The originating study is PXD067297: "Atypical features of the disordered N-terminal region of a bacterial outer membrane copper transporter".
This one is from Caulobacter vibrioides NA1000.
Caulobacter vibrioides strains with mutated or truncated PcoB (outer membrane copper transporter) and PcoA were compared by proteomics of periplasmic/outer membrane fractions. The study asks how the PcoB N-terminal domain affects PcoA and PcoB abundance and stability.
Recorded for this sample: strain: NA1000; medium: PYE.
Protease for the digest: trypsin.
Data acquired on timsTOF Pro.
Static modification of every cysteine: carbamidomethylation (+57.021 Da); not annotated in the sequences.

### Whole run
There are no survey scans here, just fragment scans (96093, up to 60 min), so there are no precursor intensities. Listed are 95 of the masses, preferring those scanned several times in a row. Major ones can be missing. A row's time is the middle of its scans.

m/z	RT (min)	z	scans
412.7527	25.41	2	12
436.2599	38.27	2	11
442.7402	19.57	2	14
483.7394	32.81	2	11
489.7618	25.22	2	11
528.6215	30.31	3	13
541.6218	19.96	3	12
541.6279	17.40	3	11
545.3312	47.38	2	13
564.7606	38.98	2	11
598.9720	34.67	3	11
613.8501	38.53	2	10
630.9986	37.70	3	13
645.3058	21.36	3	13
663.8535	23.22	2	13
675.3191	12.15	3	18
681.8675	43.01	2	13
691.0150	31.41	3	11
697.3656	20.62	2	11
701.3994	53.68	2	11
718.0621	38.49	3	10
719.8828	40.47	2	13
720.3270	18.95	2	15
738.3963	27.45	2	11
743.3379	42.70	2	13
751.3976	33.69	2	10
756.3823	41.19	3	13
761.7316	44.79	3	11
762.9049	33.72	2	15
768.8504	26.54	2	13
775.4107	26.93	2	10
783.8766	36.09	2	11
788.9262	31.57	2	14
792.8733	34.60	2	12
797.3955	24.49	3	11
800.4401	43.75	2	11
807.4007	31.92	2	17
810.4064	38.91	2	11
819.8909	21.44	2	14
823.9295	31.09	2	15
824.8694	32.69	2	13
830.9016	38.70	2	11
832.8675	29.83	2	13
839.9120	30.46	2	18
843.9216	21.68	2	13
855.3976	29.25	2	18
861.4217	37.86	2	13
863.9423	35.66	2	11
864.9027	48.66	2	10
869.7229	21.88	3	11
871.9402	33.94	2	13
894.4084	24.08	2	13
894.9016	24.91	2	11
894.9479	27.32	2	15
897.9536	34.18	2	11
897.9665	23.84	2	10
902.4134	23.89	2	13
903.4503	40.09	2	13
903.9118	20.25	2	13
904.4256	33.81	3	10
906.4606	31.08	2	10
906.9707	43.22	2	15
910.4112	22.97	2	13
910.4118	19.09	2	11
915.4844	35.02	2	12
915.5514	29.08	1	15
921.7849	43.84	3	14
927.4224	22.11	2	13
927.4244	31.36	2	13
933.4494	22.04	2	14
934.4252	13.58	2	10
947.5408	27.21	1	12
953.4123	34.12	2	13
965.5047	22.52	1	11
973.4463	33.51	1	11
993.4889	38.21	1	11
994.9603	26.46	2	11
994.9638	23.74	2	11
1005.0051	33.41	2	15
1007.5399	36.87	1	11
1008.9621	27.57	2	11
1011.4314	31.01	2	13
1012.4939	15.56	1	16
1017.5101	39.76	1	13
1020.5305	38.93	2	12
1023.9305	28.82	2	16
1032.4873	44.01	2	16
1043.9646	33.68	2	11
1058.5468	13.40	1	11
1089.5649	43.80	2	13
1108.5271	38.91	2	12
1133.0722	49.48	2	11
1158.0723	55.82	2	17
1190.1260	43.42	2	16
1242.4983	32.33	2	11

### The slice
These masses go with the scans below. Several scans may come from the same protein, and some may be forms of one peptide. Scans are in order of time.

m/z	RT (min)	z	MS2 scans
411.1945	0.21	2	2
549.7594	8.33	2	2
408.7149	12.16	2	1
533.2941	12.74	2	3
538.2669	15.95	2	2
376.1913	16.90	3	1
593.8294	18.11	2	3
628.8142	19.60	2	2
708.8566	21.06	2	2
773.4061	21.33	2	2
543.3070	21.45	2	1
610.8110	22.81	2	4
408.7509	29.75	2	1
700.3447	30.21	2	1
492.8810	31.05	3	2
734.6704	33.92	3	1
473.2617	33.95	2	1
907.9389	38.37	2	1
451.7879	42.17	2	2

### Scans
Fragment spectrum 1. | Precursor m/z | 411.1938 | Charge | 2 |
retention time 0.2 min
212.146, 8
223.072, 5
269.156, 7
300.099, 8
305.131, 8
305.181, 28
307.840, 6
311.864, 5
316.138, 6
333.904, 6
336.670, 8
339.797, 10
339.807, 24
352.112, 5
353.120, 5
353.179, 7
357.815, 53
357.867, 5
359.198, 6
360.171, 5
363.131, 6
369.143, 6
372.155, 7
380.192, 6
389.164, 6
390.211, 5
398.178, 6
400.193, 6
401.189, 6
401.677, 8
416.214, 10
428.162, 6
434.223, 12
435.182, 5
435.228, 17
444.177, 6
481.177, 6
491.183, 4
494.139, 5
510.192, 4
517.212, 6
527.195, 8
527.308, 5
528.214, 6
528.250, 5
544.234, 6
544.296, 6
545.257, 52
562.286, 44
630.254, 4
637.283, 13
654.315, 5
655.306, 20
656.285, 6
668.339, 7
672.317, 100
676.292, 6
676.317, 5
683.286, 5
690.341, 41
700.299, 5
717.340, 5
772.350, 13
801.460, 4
Proposed peptides:
1. MQQEGTK [fairly confident]
Peak identities: y3 305.18; y6-H2O^2 336.67; a3 360.17; y4-H2O 416.21; y4 434.22; b4 517.21; y5-NH3 545.26; y5 562.29; y6 690.34

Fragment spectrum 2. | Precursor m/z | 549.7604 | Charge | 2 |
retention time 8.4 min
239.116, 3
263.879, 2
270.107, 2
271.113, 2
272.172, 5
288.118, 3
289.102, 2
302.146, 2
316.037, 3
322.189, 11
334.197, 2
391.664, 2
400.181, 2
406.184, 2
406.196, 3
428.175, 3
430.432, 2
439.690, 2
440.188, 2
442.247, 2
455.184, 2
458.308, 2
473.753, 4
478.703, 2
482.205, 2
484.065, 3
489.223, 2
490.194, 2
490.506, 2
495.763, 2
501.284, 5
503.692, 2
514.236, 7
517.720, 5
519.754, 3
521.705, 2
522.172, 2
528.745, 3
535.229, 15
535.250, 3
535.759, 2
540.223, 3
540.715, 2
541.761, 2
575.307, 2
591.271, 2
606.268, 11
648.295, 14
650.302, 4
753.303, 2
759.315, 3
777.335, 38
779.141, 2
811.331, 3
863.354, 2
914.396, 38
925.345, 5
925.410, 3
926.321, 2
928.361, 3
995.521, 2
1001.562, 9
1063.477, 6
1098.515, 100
Proposed peptides:
1. AIHEGASEER [confident]
Peak identities: internal ASE-H2O 270.11; internal ASE 288.12; b3 322.19; y9^2 514.24; y5 591.27; y6 648.30; y7-H2O 759.32; y7 777.34; y8 914.40; prec 1098.52

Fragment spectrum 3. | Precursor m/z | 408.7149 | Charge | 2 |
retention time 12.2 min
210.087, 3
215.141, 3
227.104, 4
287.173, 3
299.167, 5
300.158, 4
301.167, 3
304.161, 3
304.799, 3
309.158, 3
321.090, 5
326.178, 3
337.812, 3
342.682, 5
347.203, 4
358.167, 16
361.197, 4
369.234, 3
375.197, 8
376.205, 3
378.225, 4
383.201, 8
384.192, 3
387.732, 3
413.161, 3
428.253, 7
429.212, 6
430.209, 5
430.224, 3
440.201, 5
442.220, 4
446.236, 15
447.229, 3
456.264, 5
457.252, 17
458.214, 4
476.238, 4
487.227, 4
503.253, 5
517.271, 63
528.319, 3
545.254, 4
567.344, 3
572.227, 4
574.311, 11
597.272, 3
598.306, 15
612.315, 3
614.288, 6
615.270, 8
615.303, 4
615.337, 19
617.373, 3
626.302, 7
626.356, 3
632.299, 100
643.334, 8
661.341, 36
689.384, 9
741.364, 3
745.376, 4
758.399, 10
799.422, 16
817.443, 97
Proposed peptides:
1. ALDAAAER [confident]
Peak identities: b3 300.16; y2 304.16; y3-NH3 358.17; y3 375.20; y4-NH3 429.21; y4 446.24; y5 517.27; y6-H2O 614.29; y6-NH3 615.27; y6 632.30; y7 745.38
Likely also present: RSVGGWR, charge 2, m/z 409.22; its peaks: y2 361.20; b5 457.25; y5 574.31; b6 643.33; y6 661.34

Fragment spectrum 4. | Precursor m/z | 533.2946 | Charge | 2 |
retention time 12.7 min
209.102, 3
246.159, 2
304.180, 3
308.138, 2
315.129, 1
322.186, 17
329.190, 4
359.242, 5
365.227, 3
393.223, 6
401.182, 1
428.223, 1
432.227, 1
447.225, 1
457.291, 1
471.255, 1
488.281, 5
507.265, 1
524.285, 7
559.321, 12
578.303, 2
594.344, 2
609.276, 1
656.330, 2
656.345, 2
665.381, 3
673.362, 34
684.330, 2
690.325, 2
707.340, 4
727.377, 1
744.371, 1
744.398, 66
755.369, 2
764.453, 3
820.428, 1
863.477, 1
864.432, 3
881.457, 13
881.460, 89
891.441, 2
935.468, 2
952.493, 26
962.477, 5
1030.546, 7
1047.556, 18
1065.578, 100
Proposed peptides:
1. LAHANAEIAR [confident]
Peak identities: internal AH 209.10; y2 246.16; b3-H2O 304.18; internal NAE 315.13; b3 322.19; y3 359.24; a4 365.23; b4 393.22; y8-H2O^2 432.23; y4-NH3 471.26; y4 488.28; b5 507.27; prec-H2O^2 524.29; y5 559.32; b6 578.30; y6-NH3 656.33; y6 673.36; b7-NH3 690.33; b7 707.34; y7-NH3 727.38; y7 744.40; b8 820.43; y8-NH3 864.43; y8 881.46; y9-NH3 935.47; y9 952.49; prec 1065.58

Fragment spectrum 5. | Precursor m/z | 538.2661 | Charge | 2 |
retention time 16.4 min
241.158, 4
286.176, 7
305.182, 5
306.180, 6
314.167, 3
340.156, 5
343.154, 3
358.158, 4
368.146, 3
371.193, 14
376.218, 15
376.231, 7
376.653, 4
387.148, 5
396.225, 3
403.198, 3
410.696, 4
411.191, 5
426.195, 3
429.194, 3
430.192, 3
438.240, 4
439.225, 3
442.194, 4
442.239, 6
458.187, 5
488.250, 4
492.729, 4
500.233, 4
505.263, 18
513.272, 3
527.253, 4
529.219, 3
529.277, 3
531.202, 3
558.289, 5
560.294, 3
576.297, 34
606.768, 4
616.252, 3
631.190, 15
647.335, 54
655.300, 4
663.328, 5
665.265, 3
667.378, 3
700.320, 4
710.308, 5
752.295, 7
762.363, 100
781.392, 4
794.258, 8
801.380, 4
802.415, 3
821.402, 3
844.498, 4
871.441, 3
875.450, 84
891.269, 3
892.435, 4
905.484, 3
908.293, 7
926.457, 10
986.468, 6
Proposed peptides:
1. AELDAAEAASK [confident]
Peak identities: a3 286.18; y3 305.18; b3 314.17; internal ELD 358.16; internal LDAA 371.19; y4 376.22; internal DAAE 387.15; b4-H2O 411.19; b4 429.19; b5 500.23; y5 505.26; y6-H2O 558.29; y6 576.30; y7 647.34; b7 700.32; y8 762.36; y9 875.45; y10-H2O 986.47

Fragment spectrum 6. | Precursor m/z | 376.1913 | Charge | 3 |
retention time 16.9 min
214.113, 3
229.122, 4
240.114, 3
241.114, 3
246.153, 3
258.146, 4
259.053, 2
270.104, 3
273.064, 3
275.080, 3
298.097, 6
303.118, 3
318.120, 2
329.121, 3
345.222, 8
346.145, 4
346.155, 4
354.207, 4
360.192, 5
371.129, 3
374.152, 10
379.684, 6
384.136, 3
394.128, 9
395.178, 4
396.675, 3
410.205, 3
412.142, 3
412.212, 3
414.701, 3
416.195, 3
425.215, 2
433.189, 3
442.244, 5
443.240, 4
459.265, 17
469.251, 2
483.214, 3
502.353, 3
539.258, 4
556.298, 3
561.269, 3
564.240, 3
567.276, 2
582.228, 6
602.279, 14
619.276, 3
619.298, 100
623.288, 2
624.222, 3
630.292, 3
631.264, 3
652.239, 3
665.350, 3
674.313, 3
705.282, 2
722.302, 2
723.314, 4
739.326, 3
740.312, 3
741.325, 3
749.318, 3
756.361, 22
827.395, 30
Proposed peptides:
1. LWAHCNVAR [confident]
Peak identities: y2 246.15; internal CN 275.08; internal HC 298.10; y3 345.22; internal WAH 395.18; internal HCN 412.14; y4-NH3 442.24; y4 459.27; y5-NH3 602.28; y5 619.30; y6-NH3 739.33; y6 756.36; y7 827.40

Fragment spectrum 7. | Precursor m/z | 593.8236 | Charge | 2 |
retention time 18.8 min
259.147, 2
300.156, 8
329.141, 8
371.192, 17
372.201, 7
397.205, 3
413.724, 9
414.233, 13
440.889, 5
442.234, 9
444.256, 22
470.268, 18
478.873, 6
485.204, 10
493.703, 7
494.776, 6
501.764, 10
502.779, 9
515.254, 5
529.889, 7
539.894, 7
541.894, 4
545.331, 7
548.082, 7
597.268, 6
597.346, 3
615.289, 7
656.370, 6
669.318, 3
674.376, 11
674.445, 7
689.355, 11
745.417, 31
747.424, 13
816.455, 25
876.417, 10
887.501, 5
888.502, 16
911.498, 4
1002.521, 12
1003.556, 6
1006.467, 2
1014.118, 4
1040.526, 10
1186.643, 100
Compared with scan 3, this peptide measures about 370.22 Da heavier. The peaks in common include that scan's b3. Moved by the same mass: scan 3's y2 to 674.38 (y5 here), y3 to 745.42 (y6 here), y4 to 816.46 (y7 here), y5 to 887.50 (y8 here), y6 to 1002.52 (y9 here).
Proposed peptides:
1. ALDAAAERIEK [confident]
Peak identities: b3 300.16; b4 371.19; a5 414.23; b5 442.23; y8^2 444.26; internal AERI 470.27; y9^2 501.76; y4 545.33; y5-H2O 656.37; y5 674.38; y6 745.42; y7 816.46; y8 887.50; b9 911.50; y9 1002.52; b10 1040.53; prec 1186.64

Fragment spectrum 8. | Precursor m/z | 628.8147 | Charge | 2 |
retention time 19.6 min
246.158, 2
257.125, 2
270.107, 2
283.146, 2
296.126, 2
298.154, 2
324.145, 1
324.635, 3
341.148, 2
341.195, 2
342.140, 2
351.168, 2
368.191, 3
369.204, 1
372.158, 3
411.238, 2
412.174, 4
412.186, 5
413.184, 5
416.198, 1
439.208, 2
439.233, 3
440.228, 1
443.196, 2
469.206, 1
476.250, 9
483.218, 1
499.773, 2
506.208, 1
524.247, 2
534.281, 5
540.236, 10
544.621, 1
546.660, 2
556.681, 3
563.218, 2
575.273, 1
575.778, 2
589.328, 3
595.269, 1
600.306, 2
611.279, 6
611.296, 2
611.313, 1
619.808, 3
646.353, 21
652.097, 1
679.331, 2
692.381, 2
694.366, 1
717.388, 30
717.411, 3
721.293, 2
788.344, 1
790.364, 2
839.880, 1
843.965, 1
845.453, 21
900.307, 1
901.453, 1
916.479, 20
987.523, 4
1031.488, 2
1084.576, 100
Proposed peptides:
1. GDPAAQAGLTEAR [confident]
Peak identities: y2 246.16; internal QAG 257.13; b3 270.11; b4 341.15; internal PAAQ 368.19; b5 412.19; internal PAAQA 439.23; y4 476.25; y11-NH3^2 534.28; b6 540.24; y5 589.33; y12^2 600.31; b7 611.28; prec-H2O^2 619.81; y6 646.35; y7 717.39; y8 845.45; y9 916.48; y10 987.52; y11 1084.58

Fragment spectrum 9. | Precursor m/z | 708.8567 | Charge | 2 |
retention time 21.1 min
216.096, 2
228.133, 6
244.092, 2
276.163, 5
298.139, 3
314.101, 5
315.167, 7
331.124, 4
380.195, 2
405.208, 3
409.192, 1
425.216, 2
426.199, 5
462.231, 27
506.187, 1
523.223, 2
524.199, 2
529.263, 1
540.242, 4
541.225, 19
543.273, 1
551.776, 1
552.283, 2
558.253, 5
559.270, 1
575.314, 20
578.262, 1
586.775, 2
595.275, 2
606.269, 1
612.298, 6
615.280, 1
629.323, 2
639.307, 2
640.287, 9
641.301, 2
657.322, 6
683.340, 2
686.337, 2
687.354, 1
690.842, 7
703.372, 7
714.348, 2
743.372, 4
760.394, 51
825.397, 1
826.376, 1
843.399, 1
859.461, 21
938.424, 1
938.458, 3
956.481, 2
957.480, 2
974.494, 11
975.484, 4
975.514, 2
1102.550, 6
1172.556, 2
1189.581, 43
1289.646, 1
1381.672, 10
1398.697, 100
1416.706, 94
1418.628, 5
Proposed peptides:
1. QVSQDVGQLGETR [confident]
Peak identities: internal SQ 216.10; b2 228.13; internal QD 244.09; y2 276.16; b3-NH3 298.14; b3 315.17; internal SQD 331.12; y3 405.21; b4-H2O 425.22; b4-NH3 426.20; y4 462.23; b5-H2O 540.24; b5-NH3 541.23; y10-NH3^2 543.27; y10^2 551.78; b5 558.25; y5 575.31; y11-NH3^2 586.78; a6 629.32; b6-H2O 639.31; b6-NH3 640.29; b6 657.32; y6-NH3 686.34; y6 703.37; b7 714.35; y7-NH3 743.37; y7 760.39; y8 859.46; b9-NH3 938.46; y9-H2O 956.48; y9-H2O 13C 957.48; y9 974.49; y10 1102.55; y11-NH3 1172.56; y11 1189.58; prec 1416.71

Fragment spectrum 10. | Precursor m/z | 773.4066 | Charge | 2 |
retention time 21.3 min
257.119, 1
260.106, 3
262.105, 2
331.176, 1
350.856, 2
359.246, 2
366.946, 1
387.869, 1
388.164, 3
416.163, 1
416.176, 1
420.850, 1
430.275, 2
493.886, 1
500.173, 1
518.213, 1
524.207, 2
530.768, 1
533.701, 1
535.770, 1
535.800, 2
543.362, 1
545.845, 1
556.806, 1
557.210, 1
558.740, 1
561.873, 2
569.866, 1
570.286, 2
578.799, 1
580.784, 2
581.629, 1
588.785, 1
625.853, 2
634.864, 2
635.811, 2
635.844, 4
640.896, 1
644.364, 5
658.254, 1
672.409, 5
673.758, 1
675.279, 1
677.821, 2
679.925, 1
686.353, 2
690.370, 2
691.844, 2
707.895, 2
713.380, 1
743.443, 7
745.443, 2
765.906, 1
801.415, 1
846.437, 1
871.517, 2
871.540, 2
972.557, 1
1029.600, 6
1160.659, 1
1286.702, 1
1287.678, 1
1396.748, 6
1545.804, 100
Proposed peptides:
1. MQQEGTKAEIAAIR [confident]
Peak identities: b2 260.11; y3 359.25; b3 388.16; internal QEGT 416.18; y4 430.28; b4-NH3 500.17; y5 543.36; b5-NH3 557.21; y12-H2O^2 634.86; b6-NH3 658.25; y6 672.41; b6 675.28; b13^2 686.35; y13^2 707.90; y7 743.44; y8 871.54; y10 1029.60; y12 1286.70; y13-H2O 1396.75; prec 1545.80

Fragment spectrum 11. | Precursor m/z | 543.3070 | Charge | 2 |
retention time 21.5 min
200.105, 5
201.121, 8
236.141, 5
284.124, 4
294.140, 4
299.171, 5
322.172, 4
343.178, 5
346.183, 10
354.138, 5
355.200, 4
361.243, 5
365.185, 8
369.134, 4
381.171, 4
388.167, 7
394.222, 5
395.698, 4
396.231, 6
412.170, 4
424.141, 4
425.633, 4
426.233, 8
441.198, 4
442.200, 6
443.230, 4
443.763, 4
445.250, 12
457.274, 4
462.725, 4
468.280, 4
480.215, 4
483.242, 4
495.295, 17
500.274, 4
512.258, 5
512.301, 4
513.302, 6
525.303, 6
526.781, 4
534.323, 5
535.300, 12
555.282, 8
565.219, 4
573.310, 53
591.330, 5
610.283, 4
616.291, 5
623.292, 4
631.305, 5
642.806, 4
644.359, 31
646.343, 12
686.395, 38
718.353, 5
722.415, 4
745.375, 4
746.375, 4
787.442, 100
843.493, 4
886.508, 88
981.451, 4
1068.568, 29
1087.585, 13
Proposed peptides:
1. AQVTIQVNGR [confident]
Peak identities: b2 200.11; internal VT 201.12; b3 299.17; y3 346.18; y7^2 394.22; y8^2 443.76; y4 445.25; b5-H2O 495.30; b5 513.30; y5 573.31; y6 686.40; b7-H2O 722.42; y7 787.44; y8 886.51

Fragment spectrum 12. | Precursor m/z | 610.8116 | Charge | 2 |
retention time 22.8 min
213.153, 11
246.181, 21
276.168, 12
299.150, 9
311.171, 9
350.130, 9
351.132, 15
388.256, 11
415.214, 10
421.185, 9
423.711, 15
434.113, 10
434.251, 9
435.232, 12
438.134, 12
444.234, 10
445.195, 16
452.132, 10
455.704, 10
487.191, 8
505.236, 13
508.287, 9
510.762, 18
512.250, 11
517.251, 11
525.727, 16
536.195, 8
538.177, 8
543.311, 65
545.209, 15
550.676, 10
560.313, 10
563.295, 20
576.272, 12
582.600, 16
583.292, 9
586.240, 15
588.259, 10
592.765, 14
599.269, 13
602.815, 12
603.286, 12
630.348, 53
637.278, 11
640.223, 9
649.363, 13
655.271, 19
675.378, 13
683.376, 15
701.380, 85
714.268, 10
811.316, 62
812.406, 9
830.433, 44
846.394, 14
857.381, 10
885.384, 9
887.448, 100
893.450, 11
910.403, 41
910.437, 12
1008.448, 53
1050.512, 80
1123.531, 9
Proposed peptides:
1. GIYGEASPAEVK [confident]
Peak identities: y2 246.18; y9^2 444.23; y10-NH3^2 517.25; y5 543.31; y6 630.35; y7-H2O 683.38; y7 701.38; y8-H2O 812.41; y8 830.43; b9 846.39; y9 887.45; y10 1050.51

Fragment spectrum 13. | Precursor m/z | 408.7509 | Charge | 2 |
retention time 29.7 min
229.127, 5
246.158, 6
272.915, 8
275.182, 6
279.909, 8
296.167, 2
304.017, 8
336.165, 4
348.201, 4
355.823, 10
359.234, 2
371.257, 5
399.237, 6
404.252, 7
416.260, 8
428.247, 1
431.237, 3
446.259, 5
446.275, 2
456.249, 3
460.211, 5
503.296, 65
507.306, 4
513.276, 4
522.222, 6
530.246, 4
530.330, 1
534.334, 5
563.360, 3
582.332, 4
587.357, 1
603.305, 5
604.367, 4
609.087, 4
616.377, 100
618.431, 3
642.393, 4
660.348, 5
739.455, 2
Proposed peptides:
1. SLISGIAR [confident]
Peak identities: y2-NH3 229.13; y2 246.16; y3 359.23; y4-NH3 399.24; y4 416.26; y5 503.30; y6 616.38; b7 642.39

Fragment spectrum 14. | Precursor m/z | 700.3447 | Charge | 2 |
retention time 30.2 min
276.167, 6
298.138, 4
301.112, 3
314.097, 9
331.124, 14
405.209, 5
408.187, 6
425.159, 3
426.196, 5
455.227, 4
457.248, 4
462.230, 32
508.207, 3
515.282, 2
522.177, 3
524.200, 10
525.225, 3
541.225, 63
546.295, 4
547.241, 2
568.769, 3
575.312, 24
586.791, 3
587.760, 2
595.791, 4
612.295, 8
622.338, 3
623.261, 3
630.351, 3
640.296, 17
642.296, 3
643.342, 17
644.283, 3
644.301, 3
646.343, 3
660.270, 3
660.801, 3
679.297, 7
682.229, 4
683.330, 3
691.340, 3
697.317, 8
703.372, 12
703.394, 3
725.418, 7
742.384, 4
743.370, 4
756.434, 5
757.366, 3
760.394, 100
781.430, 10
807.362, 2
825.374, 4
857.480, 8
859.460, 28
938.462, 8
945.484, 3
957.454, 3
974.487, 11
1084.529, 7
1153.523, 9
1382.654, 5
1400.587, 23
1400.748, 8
Against scan 9, the neutral mass is about 17.02 Da lighter. Shared peaks include scan 9's y2, y3, y4, y5, y6, y7, y8 and y9. Shifted by that mass: scan 9's b3 to 298.14, b5 to 541.23, b6 to 640.30, b7 to 697.32.
Proposed peptides:
1. (-17.03)-QVSQDVGQLGETR [confident]
Peak identities: y2 276.17; b3 298.14; internal SQD 331.12; y3 405.21; b4-H2O 408.19; b4 426.20; y4 462.23; b5-NH3 524.20; b5 541.23; y5 575.31; a6 612.30; b6-NH3 623.26; b6 640.30; b7-H2O 679.30; prec-H2O^2 691.34; b7 697.32; y6 703.37; y7-H2O 742.38; y7-NH3 743.37; y7 760.39; b8-H2O 807.36; b8 825.37; y8 859.46; b9 938.46; y9-NH3 957.45; y9 974.49; y10-H2O 1084.53

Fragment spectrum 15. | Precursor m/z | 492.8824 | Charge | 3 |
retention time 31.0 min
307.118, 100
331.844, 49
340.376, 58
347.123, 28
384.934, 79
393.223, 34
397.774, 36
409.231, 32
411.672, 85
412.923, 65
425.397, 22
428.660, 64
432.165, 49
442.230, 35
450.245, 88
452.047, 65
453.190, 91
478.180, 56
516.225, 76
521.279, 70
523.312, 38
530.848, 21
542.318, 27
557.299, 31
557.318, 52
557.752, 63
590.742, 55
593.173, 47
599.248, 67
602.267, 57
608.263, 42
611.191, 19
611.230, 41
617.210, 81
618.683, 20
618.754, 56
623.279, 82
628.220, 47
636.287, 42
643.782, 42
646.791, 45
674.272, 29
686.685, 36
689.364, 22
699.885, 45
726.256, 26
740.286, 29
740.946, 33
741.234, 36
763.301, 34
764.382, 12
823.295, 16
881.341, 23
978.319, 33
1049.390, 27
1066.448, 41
Proposed peptides: no peptide assigned

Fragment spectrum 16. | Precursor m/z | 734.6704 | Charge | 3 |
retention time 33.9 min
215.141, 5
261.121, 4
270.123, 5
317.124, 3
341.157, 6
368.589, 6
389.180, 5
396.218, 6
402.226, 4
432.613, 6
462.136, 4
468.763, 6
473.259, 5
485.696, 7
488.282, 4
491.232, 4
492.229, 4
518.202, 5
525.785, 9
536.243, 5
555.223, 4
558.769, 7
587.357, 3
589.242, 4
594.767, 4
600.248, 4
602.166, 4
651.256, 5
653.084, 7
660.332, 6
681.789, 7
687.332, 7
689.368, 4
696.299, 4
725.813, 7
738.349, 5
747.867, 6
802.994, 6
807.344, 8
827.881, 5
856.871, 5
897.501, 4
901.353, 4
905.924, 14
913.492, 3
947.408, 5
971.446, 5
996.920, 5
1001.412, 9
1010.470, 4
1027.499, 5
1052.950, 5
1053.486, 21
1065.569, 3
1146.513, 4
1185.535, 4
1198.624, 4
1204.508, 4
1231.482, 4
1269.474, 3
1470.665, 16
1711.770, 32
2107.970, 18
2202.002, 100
Proposed peptides:
1. PYMVGCEDGQEPHLTELAR [confident]
Peak identities: b2 261.12; y8^2 468.76; y4 488.28; b4 491.23; y13^2 747.87; b14^2 807.34; y14^2 827.88; y16^2 905.92; y17^2 971.45; y9 1065.57; y15 1711.77; prec 2202.00

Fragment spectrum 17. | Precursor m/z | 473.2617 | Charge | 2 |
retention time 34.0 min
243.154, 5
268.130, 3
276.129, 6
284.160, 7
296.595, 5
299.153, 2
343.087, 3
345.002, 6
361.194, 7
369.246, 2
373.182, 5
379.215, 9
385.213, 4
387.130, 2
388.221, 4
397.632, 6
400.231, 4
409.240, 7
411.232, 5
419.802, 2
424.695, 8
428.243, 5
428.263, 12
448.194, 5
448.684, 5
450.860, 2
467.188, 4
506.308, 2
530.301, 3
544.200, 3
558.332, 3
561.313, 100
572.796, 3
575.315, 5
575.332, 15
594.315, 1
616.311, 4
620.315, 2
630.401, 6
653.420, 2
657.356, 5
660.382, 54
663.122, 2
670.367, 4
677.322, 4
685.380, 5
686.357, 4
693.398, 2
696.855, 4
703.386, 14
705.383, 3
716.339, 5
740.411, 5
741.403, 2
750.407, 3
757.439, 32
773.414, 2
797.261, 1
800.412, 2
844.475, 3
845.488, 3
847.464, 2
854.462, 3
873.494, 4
Proposed peptides:
1. TSPVSLWR [confident]
Peak identities: b3-H2O 268.13; internal SPV 284.16; y2 361.19; y6^2 379.22; b4 385.21; y4 561.31; y5 660.38; y6-NH3 740.41; y6 757.44; y7 844.48

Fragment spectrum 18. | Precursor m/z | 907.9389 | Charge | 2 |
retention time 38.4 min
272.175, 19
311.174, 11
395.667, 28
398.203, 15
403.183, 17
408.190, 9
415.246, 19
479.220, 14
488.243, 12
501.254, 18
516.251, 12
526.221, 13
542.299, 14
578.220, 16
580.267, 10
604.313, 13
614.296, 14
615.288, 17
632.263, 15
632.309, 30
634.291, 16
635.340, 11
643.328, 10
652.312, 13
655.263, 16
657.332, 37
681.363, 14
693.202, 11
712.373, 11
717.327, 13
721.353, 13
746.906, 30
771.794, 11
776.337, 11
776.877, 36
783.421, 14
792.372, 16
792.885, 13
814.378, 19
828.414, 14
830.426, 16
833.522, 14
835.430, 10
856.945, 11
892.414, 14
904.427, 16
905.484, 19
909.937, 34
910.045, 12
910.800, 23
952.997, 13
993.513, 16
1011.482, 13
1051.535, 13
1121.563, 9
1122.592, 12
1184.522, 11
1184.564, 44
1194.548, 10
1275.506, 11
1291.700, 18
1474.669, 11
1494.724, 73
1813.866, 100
Proposed peptides:
1. YVSETGGAFVFDQAAPR [leaning]
Peak identities: y2 272.18; b4 479.22; y5 542.30; b5 580.27; y6 657.33; y15^2 776.88; b10 1011.48; y10 1121.56

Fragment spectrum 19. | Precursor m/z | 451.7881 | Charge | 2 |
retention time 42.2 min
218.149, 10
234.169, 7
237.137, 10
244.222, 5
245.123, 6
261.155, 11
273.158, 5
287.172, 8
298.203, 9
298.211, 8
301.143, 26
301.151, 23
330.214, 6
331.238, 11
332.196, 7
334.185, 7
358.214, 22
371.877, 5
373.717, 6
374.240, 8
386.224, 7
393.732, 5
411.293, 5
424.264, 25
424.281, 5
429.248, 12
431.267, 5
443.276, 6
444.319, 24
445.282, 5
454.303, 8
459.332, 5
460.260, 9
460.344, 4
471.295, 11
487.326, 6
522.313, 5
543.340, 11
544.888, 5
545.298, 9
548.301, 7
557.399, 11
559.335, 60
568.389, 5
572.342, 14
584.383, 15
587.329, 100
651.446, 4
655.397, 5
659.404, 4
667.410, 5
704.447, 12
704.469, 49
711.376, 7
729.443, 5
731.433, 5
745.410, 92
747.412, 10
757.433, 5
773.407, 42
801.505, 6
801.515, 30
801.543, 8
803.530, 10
Proposed peptides:
1. TPFILLAK [confident]
Peak identities: y2 218.15; y3 331.24; prec-NH3^2 443.28; y4 444.32; y5 557.40; b5 572.34; b6-H2O 667.41; y6 704.47; y7 801.52

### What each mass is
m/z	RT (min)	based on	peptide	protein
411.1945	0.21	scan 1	MQQEGTK	zapA
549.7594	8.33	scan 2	AIHEGASEER	DUF1178 domain-containing protein (A0A0H3C6Q1)
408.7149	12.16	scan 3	ALDAAAER	zapA
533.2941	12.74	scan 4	LAHANAEIAR	zapA
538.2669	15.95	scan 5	AELDAAEAASK	Zinc ribbon domain protein (A0A0H3CA43)
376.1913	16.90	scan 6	LWAHCNVAR	5-aminolevulinate synthase (A0A0H3C6H4)
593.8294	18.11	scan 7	ALDAAAERIEK	zapA
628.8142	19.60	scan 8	GDPAAQAGLTEAR	Zinc ribbon domain protein (A0A0H3CA43)
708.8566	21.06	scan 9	QVSQDVGQLGETR	zapA
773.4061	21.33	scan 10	MQQEGTKAEIAAIR	zapA
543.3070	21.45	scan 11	AQVTIQVNGR	zapA
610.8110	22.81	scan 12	GIYGEASPAEVK	DUF1178 domain-containing protein (A0A0H3C6Q1)
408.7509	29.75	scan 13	SLISGIAR	DUF4908 domain-containing protein (A0A0H3C730)
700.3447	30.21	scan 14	(-17.03)-QVSQDVGQLGETR	zapA
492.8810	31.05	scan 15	unknown	-
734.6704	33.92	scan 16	PYMVGCEDGQEPHLTELAR	zapA
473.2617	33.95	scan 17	TSPVSLWR	DoxX family protein (A0A0H3CC51)
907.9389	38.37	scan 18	YVSETGGAFVFDQAAPR (uncertain)	DUF4908 domain-containing protein (A0A0H3C730), if the peptide is right
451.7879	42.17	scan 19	TPFILLAK	DoxX family protein (A0A0H3CC51)

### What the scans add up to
- Scans 1, 3, 4, 7, 9, 10, 11, 14 and 16: 8 peptides of Cell division protein ZapA (zapA, A0A0H3CCW6). These scans cover residues 2-30, 38-50 and 70-104 of its 108 residues.
- Scans 2 and 12: 2 peptides of DUF1178 domain-containing protein (CCNA_00870, A0A0H3C6Q1). These scans cover residues 101-122 of its 145 residues.
- Scans 5 and 8: 2 peptides of Zinc ribbon domain protein (CCNA_02211, A0A0H3CA43). These scans cover residues 159-182 of its 380 residues.
- Scans 17 and 19: 2 peptides of DoxX family protein (CCNA_03366, A0A0H3CC51). These scans cover residues 2-17 of its 150 residues.